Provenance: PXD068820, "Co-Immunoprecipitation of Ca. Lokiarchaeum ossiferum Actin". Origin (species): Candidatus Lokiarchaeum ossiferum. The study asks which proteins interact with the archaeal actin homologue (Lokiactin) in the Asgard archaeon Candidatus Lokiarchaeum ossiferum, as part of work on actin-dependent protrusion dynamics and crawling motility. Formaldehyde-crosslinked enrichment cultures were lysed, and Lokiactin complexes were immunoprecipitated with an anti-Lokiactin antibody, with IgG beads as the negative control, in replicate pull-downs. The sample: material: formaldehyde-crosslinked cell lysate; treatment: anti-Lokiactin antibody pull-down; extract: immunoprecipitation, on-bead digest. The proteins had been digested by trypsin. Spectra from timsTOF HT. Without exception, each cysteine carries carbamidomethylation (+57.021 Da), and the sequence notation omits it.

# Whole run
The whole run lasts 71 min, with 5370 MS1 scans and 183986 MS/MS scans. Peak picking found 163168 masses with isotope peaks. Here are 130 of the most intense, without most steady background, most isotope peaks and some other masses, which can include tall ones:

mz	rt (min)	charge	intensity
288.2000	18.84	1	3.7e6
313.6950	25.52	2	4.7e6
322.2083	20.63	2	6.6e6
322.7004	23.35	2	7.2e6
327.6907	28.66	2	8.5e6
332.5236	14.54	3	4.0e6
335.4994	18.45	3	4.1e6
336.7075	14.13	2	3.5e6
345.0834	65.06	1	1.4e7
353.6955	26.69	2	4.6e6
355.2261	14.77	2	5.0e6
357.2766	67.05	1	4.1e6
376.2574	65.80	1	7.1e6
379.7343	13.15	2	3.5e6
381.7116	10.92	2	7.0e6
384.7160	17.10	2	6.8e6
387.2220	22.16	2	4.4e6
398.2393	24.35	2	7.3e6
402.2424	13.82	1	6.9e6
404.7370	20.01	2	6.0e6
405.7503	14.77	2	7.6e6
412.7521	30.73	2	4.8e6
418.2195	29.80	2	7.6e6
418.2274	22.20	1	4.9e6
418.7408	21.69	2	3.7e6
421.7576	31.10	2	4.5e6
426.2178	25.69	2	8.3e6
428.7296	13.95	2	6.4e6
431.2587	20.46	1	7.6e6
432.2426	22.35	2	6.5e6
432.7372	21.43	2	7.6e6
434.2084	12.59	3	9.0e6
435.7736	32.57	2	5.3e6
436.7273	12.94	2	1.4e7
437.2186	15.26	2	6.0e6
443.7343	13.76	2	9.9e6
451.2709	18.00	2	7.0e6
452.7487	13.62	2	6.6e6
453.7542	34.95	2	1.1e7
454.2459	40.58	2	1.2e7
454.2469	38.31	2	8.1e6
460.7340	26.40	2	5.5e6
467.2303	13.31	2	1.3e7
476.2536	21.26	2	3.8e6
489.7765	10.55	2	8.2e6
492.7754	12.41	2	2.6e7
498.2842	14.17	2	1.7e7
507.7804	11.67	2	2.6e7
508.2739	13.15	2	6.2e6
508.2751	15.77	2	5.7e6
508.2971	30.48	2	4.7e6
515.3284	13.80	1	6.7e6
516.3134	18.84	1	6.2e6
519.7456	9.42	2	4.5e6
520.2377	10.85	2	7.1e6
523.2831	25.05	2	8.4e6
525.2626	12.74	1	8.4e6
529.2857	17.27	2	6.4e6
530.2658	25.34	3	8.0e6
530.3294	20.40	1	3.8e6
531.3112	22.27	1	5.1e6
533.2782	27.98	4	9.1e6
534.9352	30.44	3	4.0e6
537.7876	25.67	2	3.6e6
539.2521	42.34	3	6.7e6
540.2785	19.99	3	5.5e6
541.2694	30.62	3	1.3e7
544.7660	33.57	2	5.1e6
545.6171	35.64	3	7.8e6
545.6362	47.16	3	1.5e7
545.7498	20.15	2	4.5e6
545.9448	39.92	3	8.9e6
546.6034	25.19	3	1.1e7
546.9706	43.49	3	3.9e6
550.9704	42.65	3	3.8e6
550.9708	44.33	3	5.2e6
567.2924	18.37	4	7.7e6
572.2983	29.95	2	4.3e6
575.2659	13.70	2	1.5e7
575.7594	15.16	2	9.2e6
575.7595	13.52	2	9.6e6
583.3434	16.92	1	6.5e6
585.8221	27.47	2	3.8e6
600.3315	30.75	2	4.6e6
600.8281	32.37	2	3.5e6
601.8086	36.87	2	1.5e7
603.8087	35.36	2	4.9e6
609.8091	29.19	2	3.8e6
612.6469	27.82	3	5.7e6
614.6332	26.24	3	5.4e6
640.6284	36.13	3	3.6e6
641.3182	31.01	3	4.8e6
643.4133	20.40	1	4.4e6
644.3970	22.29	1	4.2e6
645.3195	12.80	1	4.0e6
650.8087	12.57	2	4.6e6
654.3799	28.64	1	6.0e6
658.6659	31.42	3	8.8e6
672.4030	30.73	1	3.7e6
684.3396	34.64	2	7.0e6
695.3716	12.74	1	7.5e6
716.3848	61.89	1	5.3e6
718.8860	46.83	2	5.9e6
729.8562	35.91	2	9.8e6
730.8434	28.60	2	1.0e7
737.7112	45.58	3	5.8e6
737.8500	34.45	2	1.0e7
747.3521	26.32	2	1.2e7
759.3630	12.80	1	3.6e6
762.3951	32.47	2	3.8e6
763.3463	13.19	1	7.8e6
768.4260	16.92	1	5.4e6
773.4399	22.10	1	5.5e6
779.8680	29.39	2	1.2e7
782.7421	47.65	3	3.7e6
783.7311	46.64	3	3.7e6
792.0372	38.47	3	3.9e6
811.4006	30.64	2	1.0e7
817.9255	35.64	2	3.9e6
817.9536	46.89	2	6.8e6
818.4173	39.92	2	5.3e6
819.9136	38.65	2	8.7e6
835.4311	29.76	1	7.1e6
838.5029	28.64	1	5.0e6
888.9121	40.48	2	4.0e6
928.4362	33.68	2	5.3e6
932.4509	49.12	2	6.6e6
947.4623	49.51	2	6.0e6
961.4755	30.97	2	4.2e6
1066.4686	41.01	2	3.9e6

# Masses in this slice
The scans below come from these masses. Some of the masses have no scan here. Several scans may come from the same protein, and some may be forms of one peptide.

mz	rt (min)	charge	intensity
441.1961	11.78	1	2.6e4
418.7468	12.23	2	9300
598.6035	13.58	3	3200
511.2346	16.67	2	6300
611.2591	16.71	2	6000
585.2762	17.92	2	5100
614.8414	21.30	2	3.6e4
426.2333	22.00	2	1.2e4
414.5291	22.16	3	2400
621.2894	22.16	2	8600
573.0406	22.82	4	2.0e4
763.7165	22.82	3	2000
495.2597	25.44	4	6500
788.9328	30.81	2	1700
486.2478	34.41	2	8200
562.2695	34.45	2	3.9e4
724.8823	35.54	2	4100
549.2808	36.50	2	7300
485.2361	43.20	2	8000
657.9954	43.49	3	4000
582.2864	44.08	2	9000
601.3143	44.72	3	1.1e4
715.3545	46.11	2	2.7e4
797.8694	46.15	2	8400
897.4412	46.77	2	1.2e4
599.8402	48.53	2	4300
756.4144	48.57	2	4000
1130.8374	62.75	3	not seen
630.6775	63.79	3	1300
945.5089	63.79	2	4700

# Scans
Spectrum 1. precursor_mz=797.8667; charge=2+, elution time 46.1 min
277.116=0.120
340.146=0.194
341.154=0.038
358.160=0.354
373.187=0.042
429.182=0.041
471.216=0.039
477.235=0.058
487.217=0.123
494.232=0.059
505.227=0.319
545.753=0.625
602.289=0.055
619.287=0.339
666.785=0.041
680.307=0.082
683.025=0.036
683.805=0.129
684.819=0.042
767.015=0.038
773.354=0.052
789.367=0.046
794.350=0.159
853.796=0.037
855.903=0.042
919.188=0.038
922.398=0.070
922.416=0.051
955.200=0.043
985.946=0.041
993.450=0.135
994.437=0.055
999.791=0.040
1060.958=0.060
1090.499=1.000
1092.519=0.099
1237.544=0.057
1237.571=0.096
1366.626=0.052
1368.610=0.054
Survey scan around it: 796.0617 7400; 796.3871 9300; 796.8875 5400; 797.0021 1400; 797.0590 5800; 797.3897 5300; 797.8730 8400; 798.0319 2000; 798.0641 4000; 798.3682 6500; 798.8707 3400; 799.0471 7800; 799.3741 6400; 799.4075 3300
Interpretation: EVEFPAQNWESMK 0.99
Source protein: Glutamine synthetase (NEF87_001499, A0ABY6HRL2)
Assigned peaks: 277.116 is internal-EF; 340.146 is b3-H2O+; 358.160 is b3+; 477.235 is a4+; 487.217 is b4-H2O+; 494.232 is y4+; 505.227 is b4+; 545.753 is y9++; 602.289 is b5+; 619.287 is y10++; 680.307 is y5+; 683.805 is y11++; 794.350 is y6+; 922.416 is y7+; 993.450 is y8+; 1090.499 is y9+; 1237.571 is y10+; 1366.626 is y11+

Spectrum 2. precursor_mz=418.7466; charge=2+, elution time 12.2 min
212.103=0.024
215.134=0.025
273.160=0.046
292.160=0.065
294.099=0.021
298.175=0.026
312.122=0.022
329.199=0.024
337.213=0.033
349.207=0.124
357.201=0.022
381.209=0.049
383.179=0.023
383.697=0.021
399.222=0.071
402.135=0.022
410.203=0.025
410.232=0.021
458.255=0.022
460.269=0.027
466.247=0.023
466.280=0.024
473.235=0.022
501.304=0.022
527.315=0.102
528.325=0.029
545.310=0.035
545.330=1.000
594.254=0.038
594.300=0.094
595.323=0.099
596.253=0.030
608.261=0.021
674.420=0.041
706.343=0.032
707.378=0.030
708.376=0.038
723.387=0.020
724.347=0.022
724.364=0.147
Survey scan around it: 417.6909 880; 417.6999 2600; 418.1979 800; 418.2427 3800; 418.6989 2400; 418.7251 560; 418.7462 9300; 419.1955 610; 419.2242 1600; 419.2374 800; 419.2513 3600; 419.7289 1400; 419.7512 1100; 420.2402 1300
Interpretation: YKPVTTK 0.70
Source protein: Transcription initiation factor IIB (NEF87_002283, A0ABY6HR68), if the peptide is right
Assigned peaks: 292.160 is b2+; 298.175 is internal-PVT; 337.213 is y6++; 349.207 is y3+; 399.222 is internal-PVTT; 410.232 is precursor-NH3++; 527.315 is y5-H2O+; 545.330 is y5+

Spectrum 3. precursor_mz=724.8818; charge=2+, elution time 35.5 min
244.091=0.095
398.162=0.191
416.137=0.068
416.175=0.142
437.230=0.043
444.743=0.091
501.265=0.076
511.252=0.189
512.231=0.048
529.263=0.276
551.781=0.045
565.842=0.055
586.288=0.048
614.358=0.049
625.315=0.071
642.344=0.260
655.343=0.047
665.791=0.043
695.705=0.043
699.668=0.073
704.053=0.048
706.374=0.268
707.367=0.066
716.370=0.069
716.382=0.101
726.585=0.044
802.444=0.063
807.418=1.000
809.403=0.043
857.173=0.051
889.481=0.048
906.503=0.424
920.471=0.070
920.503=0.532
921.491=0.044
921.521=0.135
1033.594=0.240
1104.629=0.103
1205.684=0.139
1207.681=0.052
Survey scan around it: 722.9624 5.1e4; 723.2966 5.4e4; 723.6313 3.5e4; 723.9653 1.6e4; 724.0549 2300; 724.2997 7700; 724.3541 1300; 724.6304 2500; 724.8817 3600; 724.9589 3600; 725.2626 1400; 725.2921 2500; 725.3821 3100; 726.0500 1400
Interpretation: NETALITGSTSGIGK 0.90
Source protein: 3-phenylpropionate-dihydrodiol/cinnamic acid-dihydrodiol dehydrogenase (NEF87_003831, A0ABY6HVJ1)
Assigned peaks: 244.091 is b2+; 398.162 is b4-H2O+; 416.175 is b4+; 501.265 is a5+; 511.252 is b5-H2O+; 512.231 is b5-NH3+; 529.263 is b5+; 625.315 is b6-NH3+; 642.344 is b6+; 706.374 is y8+; 716.370 is precursor-NH3++; 807.418 is y9+; 920.503 is y10+; 1033.594 is y11+; 1104.629 is y12+; 1205.684 is y13+

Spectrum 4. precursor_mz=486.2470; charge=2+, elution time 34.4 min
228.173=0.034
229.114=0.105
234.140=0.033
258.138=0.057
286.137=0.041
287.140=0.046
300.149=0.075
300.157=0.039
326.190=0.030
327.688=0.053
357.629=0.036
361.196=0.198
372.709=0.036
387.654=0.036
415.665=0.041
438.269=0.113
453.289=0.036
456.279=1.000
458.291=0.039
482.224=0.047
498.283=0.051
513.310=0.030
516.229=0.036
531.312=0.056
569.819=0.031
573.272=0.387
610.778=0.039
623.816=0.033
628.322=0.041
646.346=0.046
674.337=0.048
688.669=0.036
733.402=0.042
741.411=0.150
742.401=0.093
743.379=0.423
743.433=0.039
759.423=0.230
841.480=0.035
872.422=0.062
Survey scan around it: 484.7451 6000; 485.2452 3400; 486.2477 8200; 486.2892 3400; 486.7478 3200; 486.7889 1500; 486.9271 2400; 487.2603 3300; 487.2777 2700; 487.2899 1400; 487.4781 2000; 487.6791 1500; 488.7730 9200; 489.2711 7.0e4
Interpretation: VEAVPDWR 0.99
Source protein: 3-phenylpropionate-dihydrodiol/cinnamic acid-dihydrodiol dehydrogenase (NEF87_003831, A0ABY6HVJ1)
Assigned peaks: 229.114 is b2+; 287.140 is y4++; 300.157 is b3+; 361.196 is y2+; 573.272 is y4+; 743.379 is y6+; 872.422 is y7+

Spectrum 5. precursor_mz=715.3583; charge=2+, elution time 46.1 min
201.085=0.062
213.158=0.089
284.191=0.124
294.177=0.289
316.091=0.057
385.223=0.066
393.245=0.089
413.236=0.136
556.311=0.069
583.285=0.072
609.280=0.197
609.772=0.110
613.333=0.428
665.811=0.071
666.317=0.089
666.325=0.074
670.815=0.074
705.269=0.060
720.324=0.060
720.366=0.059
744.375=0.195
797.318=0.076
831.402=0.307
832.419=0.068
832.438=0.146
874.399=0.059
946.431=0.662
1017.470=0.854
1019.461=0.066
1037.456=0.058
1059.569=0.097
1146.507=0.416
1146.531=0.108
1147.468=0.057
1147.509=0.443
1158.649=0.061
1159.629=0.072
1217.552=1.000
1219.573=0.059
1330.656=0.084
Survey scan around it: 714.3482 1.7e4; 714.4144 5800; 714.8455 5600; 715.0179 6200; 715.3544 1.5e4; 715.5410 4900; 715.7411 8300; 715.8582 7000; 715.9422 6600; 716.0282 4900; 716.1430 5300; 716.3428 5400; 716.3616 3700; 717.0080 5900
Interpretation: VLAEADSMGYVFK 0.99
Source protein: Glutamine synthetase (NEF87_001499, A0ABY6HRL2)
Assigned peaks: 201.085 is internal-AE; 213.158 is b2+; 284.191 is b3+; 294.177 is y2+; 393.245 is y3+; 413.236 is b4+; 556.311 is y4+; 609.280 is y11++; 613.333 is y5+; 665.811 is y12++; 666.317 is y12++ 13C; 744.375 is y6+; 831.402 is y7+; 874.399 is b9+; 946.431 is y8+; 1017.470 is y9+; 1019.461 is b10-H2O+; 1037.456 is b10+; 1146.507 is y10+; 1147.509 is y10+ 13C; 1217.552 is y11+; 1330.656 is y12+

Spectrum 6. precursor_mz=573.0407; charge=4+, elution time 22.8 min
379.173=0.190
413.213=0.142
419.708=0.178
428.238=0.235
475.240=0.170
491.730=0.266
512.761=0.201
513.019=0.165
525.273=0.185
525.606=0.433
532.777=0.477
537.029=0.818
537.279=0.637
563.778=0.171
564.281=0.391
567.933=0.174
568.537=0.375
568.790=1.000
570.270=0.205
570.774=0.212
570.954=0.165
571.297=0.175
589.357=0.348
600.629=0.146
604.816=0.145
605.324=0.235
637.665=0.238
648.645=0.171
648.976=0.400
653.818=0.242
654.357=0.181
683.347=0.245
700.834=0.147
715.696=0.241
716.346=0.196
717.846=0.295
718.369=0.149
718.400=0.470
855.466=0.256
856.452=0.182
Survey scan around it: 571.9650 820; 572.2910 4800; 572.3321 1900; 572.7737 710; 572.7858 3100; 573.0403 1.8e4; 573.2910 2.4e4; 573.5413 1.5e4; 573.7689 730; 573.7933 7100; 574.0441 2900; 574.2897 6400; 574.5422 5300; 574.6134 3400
Interpretation: GSPHTVHHEVGPAQHEIELSK 0.99
Source protein: Glutamine synthetase (NEF87_001499, A0ABY6HRL2)
Assigned peaks: 379.173 is b4+; 428.238 is y7++; 475.240 is internal-HTVH; 491.730 is b9++; 512.761 is y18++++; 525.273 is y14+++; 537.029 is y19++++; 537.279 is y19++++ 13C; 568.537 is precursor-H2O++++; 568.790 is precursor-NH3++++; 570.954 is y15+++; 589.357 is y5+; 604.816 is y11++; 637.665 is y17+++; 653.818 is b13++; 654.357 is y12++; 683.347 is y18+++; 715.696 is y19+++; 716.346 is b7+; 717.846 is b14++; 718.400 is y6+; 855.466 is y7+

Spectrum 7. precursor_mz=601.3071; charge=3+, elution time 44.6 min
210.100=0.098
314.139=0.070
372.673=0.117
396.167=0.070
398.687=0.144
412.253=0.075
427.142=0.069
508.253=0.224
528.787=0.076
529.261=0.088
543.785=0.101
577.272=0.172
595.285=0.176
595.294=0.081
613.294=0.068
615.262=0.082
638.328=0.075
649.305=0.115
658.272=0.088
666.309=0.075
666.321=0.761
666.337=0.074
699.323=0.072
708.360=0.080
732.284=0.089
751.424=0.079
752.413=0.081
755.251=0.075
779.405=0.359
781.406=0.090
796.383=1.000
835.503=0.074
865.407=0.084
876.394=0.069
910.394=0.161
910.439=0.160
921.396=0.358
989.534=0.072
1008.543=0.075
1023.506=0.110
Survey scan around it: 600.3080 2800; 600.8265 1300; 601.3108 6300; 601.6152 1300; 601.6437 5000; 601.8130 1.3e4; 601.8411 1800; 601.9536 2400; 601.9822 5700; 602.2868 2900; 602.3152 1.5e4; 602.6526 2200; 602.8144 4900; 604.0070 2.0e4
Interpretation: HADAISALLNPSTNSYK 0.90
Source protein: Glutamine synthetase (NEF87_001499, A0ABY6HRL2)
Assigned peaks: 412.253 is internal-ALLN; 508.253 is b5+; 543.785 is b11-NH3++; 577.272 is b6-H2O+; 595.285 is b6+; 638.328 is a7+; 666.321 is b7+; 699.323 is y6+; 779.405 is b8+; 796.383 is y7+; 910.439 is y8+; 1023.506 is y9+

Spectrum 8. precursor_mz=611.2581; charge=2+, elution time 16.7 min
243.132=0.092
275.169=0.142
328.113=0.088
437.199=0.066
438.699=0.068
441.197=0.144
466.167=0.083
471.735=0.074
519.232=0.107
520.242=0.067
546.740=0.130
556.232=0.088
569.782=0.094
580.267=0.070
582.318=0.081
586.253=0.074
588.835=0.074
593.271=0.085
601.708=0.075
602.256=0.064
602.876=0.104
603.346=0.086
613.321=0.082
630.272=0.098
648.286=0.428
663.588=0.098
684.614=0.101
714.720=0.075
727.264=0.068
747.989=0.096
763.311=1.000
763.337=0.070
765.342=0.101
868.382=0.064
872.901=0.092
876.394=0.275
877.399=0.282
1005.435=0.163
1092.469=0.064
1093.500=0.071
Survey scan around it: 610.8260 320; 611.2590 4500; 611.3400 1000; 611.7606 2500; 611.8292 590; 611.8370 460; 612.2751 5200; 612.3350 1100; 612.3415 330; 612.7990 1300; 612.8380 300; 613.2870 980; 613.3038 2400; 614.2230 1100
Interpretation: ESELDEEDQK 0.99
Source protein: Methionine--tRNA ligase (metG, A0ABY6HJV0)
Assigned peaks: 243.132 is internal-EL; 275.169 is y2+; 328.113 is b3-H2O+; 438.699 is y7++; 441.197 is b4-H2O+; 519.232 is y4+; 546.740 is y9++; 556.232 is b5-H2O+; 602.256 is precursor-H2O++; 630.272 is y5-H2O+; 648.286 is y5+; 763.311 is y6+; 876.394 is y7+; 877.399 is y7+ 13C; 1005.435 is y8+; 1092.469 is y9+

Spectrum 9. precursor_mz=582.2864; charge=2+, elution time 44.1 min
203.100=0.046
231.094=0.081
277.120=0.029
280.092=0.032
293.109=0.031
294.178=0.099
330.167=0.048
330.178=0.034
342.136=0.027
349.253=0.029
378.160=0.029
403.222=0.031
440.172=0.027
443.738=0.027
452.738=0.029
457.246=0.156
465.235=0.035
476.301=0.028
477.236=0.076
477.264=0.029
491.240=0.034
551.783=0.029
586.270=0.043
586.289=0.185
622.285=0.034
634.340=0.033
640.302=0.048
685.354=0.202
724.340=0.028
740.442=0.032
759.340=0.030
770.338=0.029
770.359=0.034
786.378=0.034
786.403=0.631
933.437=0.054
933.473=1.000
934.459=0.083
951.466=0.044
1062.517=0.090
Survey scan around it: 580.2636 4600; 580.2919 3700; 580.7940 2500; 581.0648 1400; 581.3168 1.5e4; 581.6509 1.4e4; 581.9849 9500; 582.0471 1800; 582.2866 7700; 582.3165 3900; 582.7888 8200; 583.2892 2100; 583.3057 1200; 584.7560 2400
Interpretation: TEFTVEYFK 0.99
Source protein: Glutamine synthetase (NEF87_001499, A0ABY6HRL2)
Assigned peaks: 203.100 is a2+; 231.094 is b2+; 277.120 is internal-EF; 294.178 is y2+; 330.167 is internal-TVE; 378.160 is b3+; 457.246 is y3+; 477.236 is internal-EFTV; 586.289 is y4+; 685.354 is y5+; 786.403 is y6+; 933.473 is y7+; 1062.517 is y8+

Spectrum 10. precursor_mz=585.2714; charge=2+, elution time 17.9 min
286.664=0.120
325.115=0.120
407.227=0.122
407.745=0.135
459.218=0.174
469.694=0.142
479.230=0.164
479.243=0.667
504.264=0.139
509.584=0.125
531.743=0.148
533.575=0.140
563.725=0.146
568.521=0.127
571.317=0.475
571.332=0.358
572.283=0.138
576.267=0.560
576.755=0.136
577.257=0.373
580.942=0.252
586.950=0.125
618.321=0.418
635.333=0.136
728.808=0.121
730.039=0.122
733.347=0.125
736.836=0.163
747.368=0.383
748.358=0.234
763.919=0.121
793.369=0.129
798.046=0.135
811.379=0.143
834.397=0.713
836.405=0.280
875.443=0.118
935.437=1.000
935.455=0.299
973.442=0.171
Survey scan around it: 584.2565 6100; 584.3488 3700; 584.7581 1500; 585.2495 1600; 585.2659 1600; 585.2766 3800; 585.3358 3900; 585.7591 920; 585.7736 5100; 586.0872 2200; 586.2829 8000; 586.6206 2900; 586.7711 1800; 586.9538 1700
Interpretation: AYTSEEVQSR 0.90
Source protein: Transcription initiation factor IIB (NEF87_002283, A0ABY6HR68)
Assigned peaks: 459.218 is y8-H2O++; 576.267 is precursor-H2O++; 576.755 is precursor-NH3++; 618.321 is y5+; 747.368 is y6+; 834.397 is y7+; 935.437 is y8+

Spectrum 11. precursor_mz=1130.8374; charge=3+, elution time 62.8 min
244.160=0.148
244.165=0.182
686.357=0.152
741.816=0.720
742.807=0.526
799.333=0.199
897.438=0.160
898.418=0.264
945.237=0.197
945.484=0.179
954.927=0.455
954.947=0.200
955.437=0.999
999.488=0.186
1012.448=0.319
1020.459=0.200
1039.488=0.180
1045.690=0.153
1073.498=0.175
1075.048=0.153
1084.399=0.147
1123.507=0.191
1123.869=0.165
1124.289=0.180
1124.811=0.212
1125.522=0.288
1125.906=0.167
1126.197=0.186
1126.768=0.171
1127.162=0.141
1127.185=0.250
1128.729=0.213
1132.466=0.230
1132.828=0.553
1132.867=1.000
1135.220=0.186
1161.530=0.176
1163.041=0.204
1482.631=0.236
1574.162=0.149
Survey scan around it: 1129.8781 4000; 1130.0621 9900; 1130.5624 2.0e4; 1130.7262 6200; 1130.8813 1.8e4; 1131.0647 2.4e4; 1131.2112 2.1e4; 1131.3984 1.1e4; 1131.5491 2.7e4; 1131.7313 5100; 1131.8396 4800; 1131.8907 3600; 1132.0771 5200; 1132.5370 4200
Interpretation: TRPELEWYFLDDDLDPADEGDYMCTVPK 0.60
Source protein: Glutamine synthetase (NEF87_001499, A0ABY6HRL2), if the peptide is right
Assigned peaks: 244.165 is y2+; 741.816 is y13++; 799.333 is y14++; 897.438 is b14++; 898.418 is y7+; 954.927 is b15++; 955.437 is b15++ 13C; 1124.811 is precursor-H2O+++; 1482.631 is y13+; 1574.162 is b26++

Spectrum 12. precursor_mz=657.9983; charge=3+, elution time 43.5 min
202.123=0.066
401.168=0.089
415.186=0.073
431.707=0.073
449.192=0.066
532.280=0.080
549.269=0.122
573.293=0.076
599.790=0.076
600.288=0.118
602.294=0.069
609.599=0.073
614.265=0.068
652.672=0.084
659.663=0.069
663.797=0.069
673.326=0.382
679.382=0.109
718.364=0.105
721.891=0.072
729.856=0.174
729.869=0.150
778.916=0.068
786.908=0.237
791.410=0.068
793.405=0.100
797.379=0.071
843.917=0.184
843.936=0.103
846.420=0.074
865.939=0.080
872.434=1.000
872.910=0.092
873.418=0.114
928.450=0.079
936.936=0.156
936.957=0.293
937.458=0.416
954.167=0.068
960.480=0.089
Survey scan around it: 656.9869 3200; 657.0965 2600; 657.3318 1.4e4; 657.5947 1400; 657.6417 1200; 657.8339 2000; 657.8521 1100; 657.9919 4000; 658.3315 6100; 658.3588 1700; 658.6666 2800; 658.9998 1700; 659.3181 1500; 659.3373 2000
Interpretation: VEGDIIFTHNQWGNSVR 0.99
Source protein: Uncharacterized protein (NEF87_004521, A0ABY6HXI1)
Assigned peaks: 401.168 is b4+; 415.186 is internal-EGDI; 532.280 is y5+; 549.269 is y9++; 599.790 is y10++; 673.326 is y11++; 718.364 is y6+; 729.869 is y12++; 797.379 is b14-H2O++; 843.917 is y14++; 846.420 is y7+; 872.434 is y15++; 928.450 is y16-NH3++; 936.957 is y16++; 937.458 is y16++ 13C; 960.480 is y8+

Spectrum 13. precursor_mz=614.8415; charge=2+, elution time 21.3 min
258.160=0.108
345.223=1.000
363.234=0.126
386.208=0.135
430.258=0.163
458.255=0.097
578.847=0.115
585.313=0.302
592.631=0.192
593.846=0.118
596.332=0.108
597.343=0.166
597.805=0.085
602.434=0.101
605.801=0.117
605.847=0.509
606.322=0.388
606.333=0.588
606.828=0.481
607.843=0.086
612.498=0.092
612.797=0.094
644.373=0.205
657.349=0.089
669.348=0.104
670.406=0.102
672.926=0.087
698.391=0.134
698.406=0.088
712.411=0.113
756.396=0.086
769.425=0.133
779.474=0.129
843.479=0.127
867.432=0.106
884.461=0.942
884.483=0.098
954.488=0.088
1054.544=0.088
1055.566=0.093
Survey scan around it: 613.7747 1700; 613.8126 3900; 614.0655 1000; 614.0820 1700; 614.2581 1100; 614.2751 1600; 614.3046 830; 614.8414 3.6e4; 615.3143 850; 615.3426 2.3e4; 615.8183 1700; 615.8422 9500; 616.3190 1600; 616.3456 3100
Interpretation: RTQAQIADVAR 0.99
Source protein: Transcription initiation factor IIB (NEF87_002283, A0ABY6HR68)
Assigned peaks: 258.160 is b2+; 345.223 is y3+; 386.208 is b3+; 585.313 is b5+; 605.847 is precursor-H2O++; 606.333 is precursor-NH3++; 644.373 is y6+; 698.391 is b6+; 769.425 is b7+; 843.479 is y8+; 867.432 is b8-NH3+; 884.461 is b8+; 954.488 is y9-NH3+; 1054.544 is b10+; 1055.566 is y10-NH3+

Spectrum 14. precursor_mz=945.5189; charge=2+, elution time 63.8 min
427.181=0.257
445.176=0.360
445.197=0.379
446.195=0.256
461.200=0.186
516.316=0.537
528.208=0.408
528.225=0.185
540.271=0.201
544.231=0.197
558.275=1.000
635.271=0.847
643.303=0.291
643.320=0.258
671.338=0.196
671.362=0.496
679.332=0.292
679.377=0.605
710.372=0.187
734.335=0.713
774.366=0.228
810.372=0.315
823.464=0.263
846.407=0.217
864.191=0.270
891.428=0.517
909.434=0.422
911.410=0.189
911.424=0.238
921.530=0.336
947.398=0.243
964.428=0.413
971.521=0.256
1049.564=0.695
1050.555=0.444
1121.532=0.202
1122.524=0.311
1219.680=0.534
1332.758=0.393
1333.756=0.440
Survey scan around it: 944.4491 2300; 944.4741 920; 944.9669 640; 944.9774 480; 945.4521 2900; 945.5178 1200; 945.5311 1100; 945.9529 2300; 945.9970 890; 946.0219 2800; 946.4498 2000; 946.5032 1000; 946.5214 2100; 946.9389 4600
Interpretation: IDDTILGLEQLYGIAQK 0.90
Source protein: Transcription regulator TrmB N-terminal domain-containing protein (NEF87_000855, A0ABY6HMF9)
Assigned peaks: 427.181 is b4-H2O+; 445.197 is b4+; 516.316 is y5+; 540.271 is b5-H2O+; 558.275 is b5+; 671.362 is b6+; 679.377 is y6+; 710.372 is b7-H2O+; 823.464 is b8-H2O+; 1049.564 is y9+; 1219.680 is y11+; 1332.758 is y12+; 1333.756 is y12+ 13C

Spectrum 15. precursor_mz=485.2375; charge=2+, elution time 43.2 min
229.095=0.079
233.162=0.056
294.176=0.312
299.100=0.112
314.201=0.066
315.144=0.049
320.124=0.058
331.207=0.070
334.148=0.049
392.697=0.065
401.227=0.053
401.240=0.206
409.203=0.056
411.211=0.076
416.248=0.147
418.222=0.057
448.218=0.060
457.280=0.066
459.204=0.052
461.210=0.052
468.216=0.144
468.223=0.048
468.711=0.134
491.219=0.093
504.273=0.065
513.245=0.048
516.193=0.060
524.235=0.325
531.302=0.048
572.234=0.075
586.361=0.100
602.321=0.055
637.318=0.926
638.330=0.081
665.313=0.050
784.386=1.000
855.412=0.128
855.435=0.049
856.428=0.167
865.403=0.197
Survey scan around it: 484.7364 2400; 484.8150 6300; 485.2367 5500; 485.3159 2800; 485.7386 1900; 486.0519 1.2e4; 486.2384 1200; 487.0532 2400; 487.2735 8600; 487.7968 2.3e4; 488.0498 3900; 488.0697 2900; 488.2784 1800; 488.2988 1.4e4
Interpretation: NAFLDDFK 0.99
Source protein: Transcription regulator TrmB N-terminal domain-containing protein (NEF87_000855, A0ABY6HMF9)
Assigned peaks: 294.176 is y2+; 315.144 is b3-H2O+; 392.697 is y6++; 409.203 is y3+; 524.235 is y4+; 637.318 is y5+; 784.386 is y6+; 855.435 is y7+

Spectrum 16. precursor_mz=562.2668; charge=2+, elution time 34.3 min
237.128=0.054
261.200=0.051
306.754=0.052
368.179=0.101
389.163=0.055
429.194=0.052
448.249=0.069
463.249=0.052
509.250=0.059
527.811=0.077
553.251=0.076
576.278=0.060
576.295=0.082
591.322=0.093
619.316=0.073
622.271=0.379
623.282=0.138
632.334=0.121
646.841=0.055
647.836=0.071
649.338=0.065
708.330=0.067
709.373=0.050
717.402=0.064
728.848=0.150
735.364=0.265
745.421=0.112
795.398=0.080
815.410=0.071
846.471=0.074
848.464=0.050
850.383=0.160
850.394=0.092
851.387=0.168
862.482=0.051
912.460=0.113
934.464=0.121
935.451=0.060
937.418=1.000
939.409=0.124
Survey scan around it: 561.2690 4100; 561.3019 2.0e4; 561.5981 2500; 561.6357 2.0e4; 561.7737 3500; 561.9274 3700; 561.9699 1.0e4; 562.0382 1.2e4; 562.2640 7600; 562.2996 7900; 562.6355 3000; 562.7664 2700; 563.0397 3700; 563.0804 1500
Interpretation: SVSDICTWR 0.98
Source protein: Transcription regulator TrmB N-terminal domain-containing protein (NEF87_000855, A0ABY6HMF9)
Assigned peaks: 368.179 is y5++; 389.163 is b4+; 553.251 is precursor-H2O++; 622.271 is y4+; 735.364 is y5+; 850.383 is y6+; 851.387 is y6+ 13C; 937.418 is y7+

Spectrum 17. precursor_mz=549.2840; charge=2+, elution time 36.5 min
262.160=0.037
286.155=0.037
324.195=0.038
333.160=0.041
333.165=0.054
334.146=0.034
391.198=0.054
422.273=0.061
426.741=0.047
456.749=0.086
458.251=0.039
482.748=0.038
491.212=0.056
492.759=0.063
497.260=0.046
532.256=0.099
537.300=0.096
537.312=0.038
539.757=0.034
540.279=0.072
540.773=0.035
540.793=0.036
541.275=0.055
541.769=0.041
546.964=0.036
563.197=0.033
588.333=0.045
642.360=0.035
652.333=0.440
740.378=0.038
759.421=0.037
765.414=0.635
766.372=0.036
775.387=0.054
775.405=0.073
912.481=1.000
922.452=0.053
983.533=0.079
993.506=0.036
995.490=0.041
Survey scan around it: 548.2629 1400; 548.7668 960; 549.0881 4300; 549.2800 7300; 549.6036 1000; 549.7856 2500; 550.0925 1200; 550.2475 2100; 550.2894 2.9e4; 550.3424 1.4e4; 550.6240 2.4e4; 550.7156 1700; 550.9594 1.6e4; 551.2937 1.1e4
Compared with scan 15, the neutral mass is about 128.09 Da heavier. Shifted by that mass: scan 15's y2+ to 422.273 (y3+ here), y3+ to 537.300 (y4+ here), y4+ to 652.333 (y5+ here), y5+ to 765.414 (y6+ here), y6+ to 912.481 (y7+ here).
Interpretation: NAFLDDFKK 0.99
Source protein: Transcription regulator TrmB N-terminal domain-containing protein (NEF87_000855, A0ABY6HMF9)
Assigned peaks: 333.160 is b3+; 391.198 is internal-DFK; 422.273 is y3+; 456.749 is y7++; 491.212 is internal-FLDD; 537.300 is y4+; 540.279 is precursor-H2O++; 540.773 is precursor-NH3++; 652.333 is y5+; 765.414 is y6+; 912.481 is y7+; 983.533 is y8+

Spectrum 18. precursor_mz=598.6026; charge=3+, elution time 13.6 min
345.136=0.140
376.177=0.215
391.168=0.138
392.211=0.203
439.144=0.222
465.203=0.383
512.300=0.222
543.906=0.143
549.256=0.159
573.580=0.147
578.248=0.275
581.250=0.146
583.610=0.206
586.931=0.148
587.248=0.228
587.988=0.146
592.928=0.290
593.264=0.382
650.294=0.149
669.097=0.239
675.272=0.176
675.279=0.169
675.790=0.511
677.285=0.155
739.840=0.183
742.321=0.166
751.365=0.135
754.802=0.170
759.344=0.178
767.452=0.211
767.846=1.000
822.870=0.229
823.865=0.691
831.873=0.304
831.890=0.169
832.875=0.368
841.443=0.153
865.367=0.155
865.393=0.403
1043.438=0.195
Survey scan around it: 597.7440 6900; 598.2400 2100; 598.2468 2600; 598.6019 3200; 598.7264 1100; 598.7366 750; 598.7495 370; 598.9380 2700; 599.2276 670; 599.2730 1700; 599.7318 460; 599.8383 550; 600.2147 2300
Interpretation: MQGKPEEENTEEGTSK 0.90
Source protein: Methionine--tRNA ligase (metG, A0ABY6HJV0)
Assigned peaks: 376.177 is y7++; 392.211 is y4+; 465.203 is b8++; 592.928 is precursor-NH3+++; 593.264 is precursor-NH3+++ 13C; 650.294 is y6+; 675.279 is y12++; 759.344 is y14-NH3++; 767.846 is y14++; 822.870 is y15-H2O++; 831.873 is y15++; 865.393 is y8+; 1043.438 is b9+

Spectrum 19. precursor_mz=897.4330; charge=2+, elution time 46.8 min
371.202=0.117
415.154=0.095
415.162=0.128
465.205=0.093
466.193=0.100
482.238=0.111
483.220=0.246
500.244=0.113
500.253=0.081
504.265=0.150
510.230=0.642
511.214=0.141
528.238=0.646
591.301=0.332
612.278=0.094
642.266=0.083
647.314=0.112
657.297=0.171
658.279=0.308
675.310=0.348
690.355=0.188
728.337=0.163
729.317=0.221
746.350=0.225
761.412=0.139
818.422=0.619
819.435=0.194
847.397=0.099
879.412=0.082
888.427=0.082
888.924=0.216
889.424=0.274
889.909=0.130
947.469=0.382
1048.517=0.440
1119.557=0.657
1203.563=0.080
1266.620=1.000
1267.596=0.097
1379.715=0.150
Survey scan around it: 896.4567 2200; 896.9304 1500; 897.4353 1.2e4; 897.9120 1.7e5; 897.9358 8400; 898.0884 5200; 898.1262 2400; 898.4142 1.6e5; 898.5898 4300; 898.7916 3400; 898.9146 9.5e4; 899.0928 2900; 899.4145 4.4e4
Interpretation: EGNNIFATEGGISDELK 0.99
Source protein: Glutamine synthetase (NEF87_001499, A0ABY6HRL2)
Assigned peaks: 415.154 is b4+; 500.244 is a5+; 504.265 is y4+; 510.230 is b5-H2O+; 511.214 is b5-NH3+; 528.238 is b5+; 591.301 is y5+; 647.314 is a6+; 657.297 is b6-H2O+; 658.279 is b6-NH3+; 675.310 is b6+; 690.355 is y13++; 728.337 is b7-H2O+; 729.317 is b7-NH3+; 746.350 is b7+; 761.412 is y7+; 818.422 is y8+; 847.397 is b8+; 888.427 is precursor-H2O++; 888.924 is precursor-NH3++; 889.424 is precursor-NH3++ 13C; 947.469 is y9+; 1048.517 is y10+; 1119.557 is y11+; 1203.563 is b12+; 1266.620 is y12+; 1379.715 is y13+

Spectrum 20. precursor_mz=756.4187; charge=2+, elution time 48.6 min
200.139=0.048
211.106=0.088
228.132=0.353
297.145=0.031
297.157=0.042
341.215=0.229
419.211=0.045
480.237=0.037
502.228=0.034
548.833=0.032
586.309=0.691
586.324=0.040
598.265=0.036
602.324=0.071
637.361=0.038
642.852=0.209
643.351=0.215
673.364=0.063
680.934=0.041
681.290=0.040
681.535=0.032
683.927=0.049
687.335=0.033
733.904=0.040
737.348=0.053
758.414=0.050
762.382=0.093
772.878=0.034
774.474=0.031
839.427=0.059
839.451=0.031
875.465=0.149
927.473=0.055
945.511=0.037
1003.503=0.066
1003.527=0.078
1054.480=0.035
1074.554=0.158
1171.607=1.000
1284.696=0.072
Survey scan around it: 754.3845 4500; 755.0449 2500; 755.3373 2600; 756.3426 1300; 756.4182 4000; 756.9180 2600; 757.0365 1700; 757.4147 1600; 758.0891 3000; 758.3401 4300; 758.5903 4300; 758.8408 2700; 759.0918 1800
Interpretation: LNIPAQIQETAWK 0.99
Source protein: Transcription initiation factor IIB (NEF87_002283, A0ABY6HR68)
Assigned peaks: 200.139 is a2+; 211.106 is b2-NH3+; 228.132 is b2+; 297.157 is internal-PAQ; 341.215 is b3+; 586.309 is y10++; 637.361 is b6+; 642.852 is y11++; 643.351 is y11++ 13C; 762.382 is y6+; 875.465 is y7+; 1003.527 is y8+; 1074.554 is y9+; 1171.607 is y10+; 1284.696 is y11+

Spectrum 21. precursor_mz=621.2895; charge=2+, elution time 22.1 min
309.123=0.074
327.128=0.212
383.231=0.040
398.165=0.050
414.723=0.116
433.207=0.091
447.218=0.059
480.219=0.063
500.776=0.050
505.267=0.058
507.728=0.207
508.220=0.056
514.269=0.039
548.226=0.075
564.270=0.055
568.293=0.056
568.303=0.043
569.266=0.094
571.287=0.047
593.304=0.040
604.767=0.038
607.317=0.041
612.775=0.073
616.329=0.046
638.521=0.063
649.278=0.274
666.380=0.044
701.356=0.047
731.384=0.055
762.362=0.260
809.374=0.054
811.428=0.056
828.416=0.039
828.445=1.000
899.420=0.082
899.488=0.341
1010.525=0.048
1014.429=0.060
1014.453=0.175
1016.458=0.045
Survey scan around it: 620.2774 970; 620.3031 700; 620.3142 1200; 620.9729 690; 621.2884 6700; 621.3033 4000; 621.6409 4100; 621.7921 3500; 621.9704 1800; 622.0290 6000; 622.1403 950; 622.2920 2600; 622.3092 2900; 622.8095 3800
Interpretation: NIDHLTDEER 0.99
Source protein: Glutamine synthetase (NEF87_001499, A0ABY6HRL2)
Assigned peaks: 433.207 is y3+; 480.219 is b4+; 507.728 is y8++; 548.226 is y4+; 564.270 is y9++; 593.304 is b5+; 612.775 is precursor-NH3++; 649.278 is y5+; 762.362 is y6+; 809.374 is b7+; 899.420 is y7+; 1014.453 is y8+

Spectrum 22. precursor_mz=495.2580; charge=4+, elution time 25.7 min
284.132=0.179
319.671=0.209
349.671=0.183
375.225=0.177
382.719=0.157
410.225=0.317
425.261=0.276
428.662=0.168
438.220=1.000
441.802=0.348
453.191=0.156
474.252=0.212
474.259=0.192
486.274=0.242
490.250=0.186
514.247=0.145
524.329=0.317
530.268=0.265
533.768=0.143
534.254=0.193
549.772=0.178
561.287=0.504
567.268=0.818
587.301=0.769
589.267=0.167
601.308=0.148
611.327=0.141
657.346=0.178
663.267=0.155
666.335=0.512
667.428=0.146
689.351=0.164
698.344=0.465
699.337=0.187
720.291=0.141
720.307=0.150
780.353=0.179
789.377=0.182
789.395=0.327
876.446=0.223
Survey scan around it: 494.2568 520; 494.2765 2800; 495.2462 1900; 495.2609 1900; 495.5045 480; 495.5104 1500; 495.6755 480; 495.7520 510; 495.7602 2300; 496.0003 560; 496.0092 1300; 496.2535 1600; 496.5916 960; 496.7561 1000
Interpretation: SRGHEVITADLTHSPETK 0.99
Source protein: GDP-L-fucose synthase (NEF87_004309, A0ABY6HWW9)
Assigned peaks: 284.132 is b5++; 349.671 is y6++; 410.225 is a4+; 438.220 is b4+; 474.259 is y4+; 514.247 is y9++; 533.768 is b10++; 549.772 is y10++; 561.287 is y5+; 567.268 is b5+; 666.335 is b6+; 698.344 is y6+

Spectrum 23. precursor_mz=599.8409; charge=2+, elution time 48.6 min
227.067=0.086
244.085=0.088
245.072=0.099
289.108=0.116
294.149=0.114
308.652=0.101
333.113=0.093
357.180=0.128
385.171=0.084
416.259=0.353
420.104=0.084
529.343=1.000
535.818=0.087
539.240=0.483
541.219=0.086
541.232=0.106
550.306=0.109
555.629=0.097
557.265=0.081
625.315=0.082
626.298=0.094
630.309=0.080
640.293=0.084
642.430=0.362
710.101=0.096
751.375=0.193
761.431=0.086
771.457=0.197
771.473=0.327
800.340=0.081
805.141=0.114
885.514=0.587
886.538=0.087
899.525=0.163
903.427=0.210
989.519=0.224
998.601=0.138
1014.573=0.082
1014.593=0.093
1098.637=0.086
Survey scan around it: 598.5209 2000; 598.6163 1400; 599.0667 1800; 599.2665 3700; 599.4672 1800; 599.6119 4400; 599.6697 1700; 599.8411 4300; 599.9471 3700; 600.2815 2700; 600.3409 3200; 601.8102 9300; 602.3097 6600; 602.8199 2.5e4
Interpretation: EALNEIIGIAR 0.99
Source protein: Methionine--tRNA ligase (metG, A0ABY6HJV0)
Assigned peaks: 416.259 is y4+; 529.343 is y5+; 642.430 is y6+; 771.473 is y7+; 885.514 is y8+; 998.601 is y9+

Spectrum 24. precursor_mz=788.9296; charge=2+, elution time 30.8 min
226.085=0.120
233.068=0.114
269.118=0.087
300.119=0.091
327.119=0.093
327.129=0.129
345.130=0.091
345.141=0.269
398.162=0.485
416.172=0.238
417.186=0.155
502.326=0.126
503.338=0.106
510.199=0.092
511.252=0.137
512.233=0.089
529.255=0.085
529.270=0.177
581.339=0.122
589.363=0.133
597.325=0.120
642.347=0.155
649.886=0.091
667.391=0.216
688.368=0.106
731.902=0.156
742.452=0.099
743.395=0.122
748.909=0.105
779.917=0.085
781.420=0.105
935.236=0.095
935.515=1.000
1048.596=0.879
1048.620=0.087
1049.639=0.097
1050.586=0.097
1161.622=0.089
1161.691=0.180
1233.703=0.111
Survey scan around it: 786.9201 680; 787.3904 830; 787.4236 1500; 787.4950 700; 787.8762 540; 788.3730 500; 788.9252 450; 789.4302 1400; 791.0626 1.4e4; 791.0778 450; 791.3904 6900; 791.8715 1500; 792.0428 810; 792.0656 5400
Compared with scan 3, the neutral mass is about 128.10 Da heavier. Shared peaks include scan 3's b4+, b5+ and b6+. Moved by the same mass: scan 3's y9+ to 935.515 (y10+ here), y10+ to 1048.596 (y11+ here), y11+ to 1161.691 (y12+ here).
Interpretation: NETALITGSTSGIGKK 0.99
Source protein: 3-phenylpropionate-dihydrodiol/cinnamic acid-dihydrodiol dehydrogenase (NEF87_003831, A0ABY6HVJ1)
Assigned peaks: 226.085 is b2-H2O+; 327.129 is b3-H2O+; 345.141 is b3+; 398.162 is b4-H2O+; 416.172 is b4+; 502.326 is y5+; 511.252 is b5-H2O+; 512.233 is b5-NH3+; 529.255 is b5+; 581.339 is y12++; 589.363 is y6+; 642.347 is b6+; 667.391 is y14++; 731.902 is y15++; 743.395 is b7+; 779.917 is precursor-H2O++; 935.515 is y10+; 1048.596 is y11+; 1161.691 is y12+

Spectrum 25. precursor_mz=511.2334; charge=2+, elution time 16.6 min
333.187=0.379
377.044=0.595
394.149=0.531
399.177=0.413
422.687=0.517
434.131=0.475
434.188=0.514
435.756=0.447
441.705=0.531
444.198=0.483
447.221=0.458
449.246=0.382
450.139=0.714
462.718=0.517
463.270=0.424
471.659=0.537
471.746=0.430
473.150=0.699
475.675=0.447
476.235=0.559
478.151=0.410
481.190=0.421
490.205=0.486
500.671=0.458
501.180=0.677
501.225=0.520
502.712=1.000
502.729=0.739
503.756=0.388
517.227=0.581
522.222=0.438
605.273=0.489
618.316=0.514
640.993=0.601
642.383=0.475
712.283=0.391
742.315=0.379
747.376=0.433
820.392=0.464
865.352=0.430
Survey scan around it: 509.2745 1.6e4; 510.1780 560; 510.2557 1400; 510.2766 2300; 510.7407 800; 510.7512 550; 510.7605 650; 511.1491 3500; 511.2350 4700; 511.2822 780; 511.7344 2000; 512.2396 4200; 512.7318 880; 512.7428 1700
Interpretation: not identified

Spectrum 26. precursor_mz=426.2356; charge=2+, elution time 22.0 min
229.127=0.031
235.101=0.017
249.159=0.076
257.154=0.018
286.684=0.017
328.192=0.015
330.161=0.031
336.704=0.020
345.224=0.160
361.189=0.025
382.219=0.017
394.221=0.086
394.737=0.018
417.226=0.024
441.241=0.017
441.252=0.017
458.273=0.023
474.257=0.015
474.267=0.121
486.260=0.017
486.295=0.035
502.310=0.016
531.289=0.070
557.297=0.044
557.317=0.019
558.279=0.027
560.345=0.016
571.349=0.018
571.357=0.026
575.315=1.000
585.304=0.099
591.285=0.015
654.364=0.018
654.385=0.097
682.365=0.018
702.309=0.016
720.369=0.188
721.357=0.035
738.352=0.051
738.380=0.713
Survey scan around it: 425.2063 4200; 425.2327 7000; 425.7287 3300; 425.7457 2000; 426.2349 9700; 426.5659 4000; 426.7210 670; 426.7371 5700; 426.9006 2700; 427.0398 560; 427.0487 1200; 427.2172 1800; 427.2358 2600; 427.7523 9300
Interpretation: IYTEVAR 0.99
Source protein: Transcription initiation factor IIB (NEF87_002283, A0ABY6HR68)
Assigned peaks: 229.127 is y2-NH3+; 249.159 is a2+; 328.192 is y3-NH3+; 345.224 is y3+; 417.226 is precursor-H2O++; 474.267 is y4+; 557.297 is y5-H2O+; 558.279 is y5-NH3+; 575.315 is y5+; 720.369 is y6-H2O+; 721.357 is y6-NH3+; 738.380 is y6+

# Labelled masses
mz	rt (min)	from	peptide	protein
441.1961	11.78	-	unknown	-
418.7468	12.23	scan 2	YKPVTTK (uncertain)	Transcription initiation factor IIB (A0ABY6HR68), if the peptide is right
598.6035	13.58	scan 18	MQGKPEEENTEEGTSK	metG
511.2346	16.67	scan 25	unknown	-
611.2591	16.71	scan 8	ESELDEEDQK	metG
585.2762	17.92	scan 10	AYTSEEVQSR	Transcription initiation factor IIB (A0ABY6HR68)
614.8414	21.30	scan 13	RTQAQIADVAR	Transcription initiation factor IIB (A0ABY6HR68)
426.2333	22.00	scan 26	IYTEVAR	Transcription initiation factor IIB (A0ABY6HR68)
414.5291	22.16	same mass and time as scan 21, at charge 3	NIDHLTDEER	Glutamine synthetase (A0ABY6HRL2)
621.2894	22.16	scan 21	NIDHLTDEER	Glutamine synthetase (A0ABY6HRL2)
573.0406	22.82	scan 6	GSPHTVHHEVGPAQHEIELSK	Glutamine synthetase (A0ABY6HRL2)
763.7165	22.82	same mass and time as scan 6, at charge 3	GSPHTVHHEVGPAQHEIELSK	Glutamine synthetase (A0ABY6HRL2)
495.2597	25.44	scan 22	SRGHEVITADLTHSPETK	GDP-L-fucose synthase (A0ABY6HWW9)
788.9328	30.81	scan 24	NETALITGSTSGIGKK	3-phenylpropionate-dihydrodiol/cinnamic acid-dihydrodiol dehydrogenase (A0ABY6HVJ1)
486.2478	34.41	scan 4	VEAVPDWR	3-phenylpropionate-dihydrodiol/cinnamic acid-dihydrodiol dehydrogenase (A0ABY6HVJ1)
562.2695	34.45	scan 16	SVSDICTWR	Transcription regulator TrmB N-terminal domain-containing protein (A0ABY6HMF9)
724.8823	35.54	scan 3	NETALITGSTSGIGK	3-phenylpropionate-dihydrodiol/cinnamic acid-dihydrodiol dehydrogenase (A0ABY6HVJ1)
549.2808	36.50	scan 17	NAFLDDFKK	Transcription regulator TrmB N-terminal domain-containing protein (A0ABY6HMF9)
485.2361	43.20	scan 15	NAFLDDFK	Transcription regulator TrmB N-terminal domain-containing protein (A0ABY6HMF9)
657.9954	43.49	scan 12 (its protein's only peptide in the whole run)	VEGDIIFTHNQWGNSVR	Uncharacterized protein (A0ABY6HXI1) (rests on one peptide)
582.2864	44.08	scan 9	TEFTVEYFK	Glutamine synthetase (A0ABY6HRL2)
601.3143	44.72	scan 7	HADAISALLNPSTNSYK	Glutamine synthetase (A0ABY6HRL2)
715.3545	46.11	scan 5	VLAEADSMGYVFK	Glutamine synthetase (A0ABY6HRL2)
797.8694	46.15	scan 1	EVEFPAQNWESMK	Glutamine synthetase (A0ABY6HRL2)
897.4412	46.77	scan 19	EGNNIFATEGGISDELK	Glutamine synthetase (A0ABY6HRL2)
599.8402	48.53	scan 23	EALNEIIGIAR	metG
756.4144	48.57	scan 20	LNIPAQIQETAWK	Transcription initiation factor IIB (A0ABY6HR68)
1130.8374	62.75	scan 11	TRPELEWYFLDDDLDPADEGDYMCTVPK (uncertain)	Glutamine synthetase (A0ABY6HRL2), if the peptide is right
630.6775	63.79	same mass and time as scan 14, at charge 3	IDDTILGLEQLYGIAQK	Transcription regulator TrmB N-terminal domain-containing protein (A0ABY6HMF9)
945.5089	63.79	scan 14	IDDTILGLEQLYGIAQK	Transcription regulator TrmB N-terminal domain-containing protein (A0ABY6HMF9)

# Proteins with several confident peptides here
- Scans 1, 5, 6, 7, 9, 19 and 21: 7 peptides of Glutamine synthetase (NEF87_001499, A0ABY6HRL2). These scans cover residues 2-10, 30-42, 106-118, 167-187, 240-256, 265-281 and 354-363 of its 431 residues. Scan 11 may belong here too.
- Scans 3, 4 and 24: 3 peptides of 3-phenylpropionate-dihydrodiol/cinnamic acid-dihydrodiol dehydrogenase (NEF87_003831, A0ABY6HVJ1). These scans cover residues 3-18 and 201-208 of its 275 residues.
- Scans 8, 18 and 23: 3 peptides of Methionine--tRNA ligase (metG, A0ABY6HJV0). These scans cover residues 424-433, 456-466 and 568-583 of its 703 residues.
- Scans 10, 13, 20 and 26: 4 peptides of Transcription initiation factor IIB (NEF87_002283, A0ABY6HR68). These scans cover residues 52-61, 129-148 and 275-285 of its 302 residues. Scan 2 may belong here too.
- Scans 14, 15, 16 and 17: 4 peptides of Transcription regulator TrmB N-terminal domain-containing protein (NEF87_000855, A0ABY6HMF9). These scans cover residues 830-846, 853-861 and 867-875 of its 894 residues.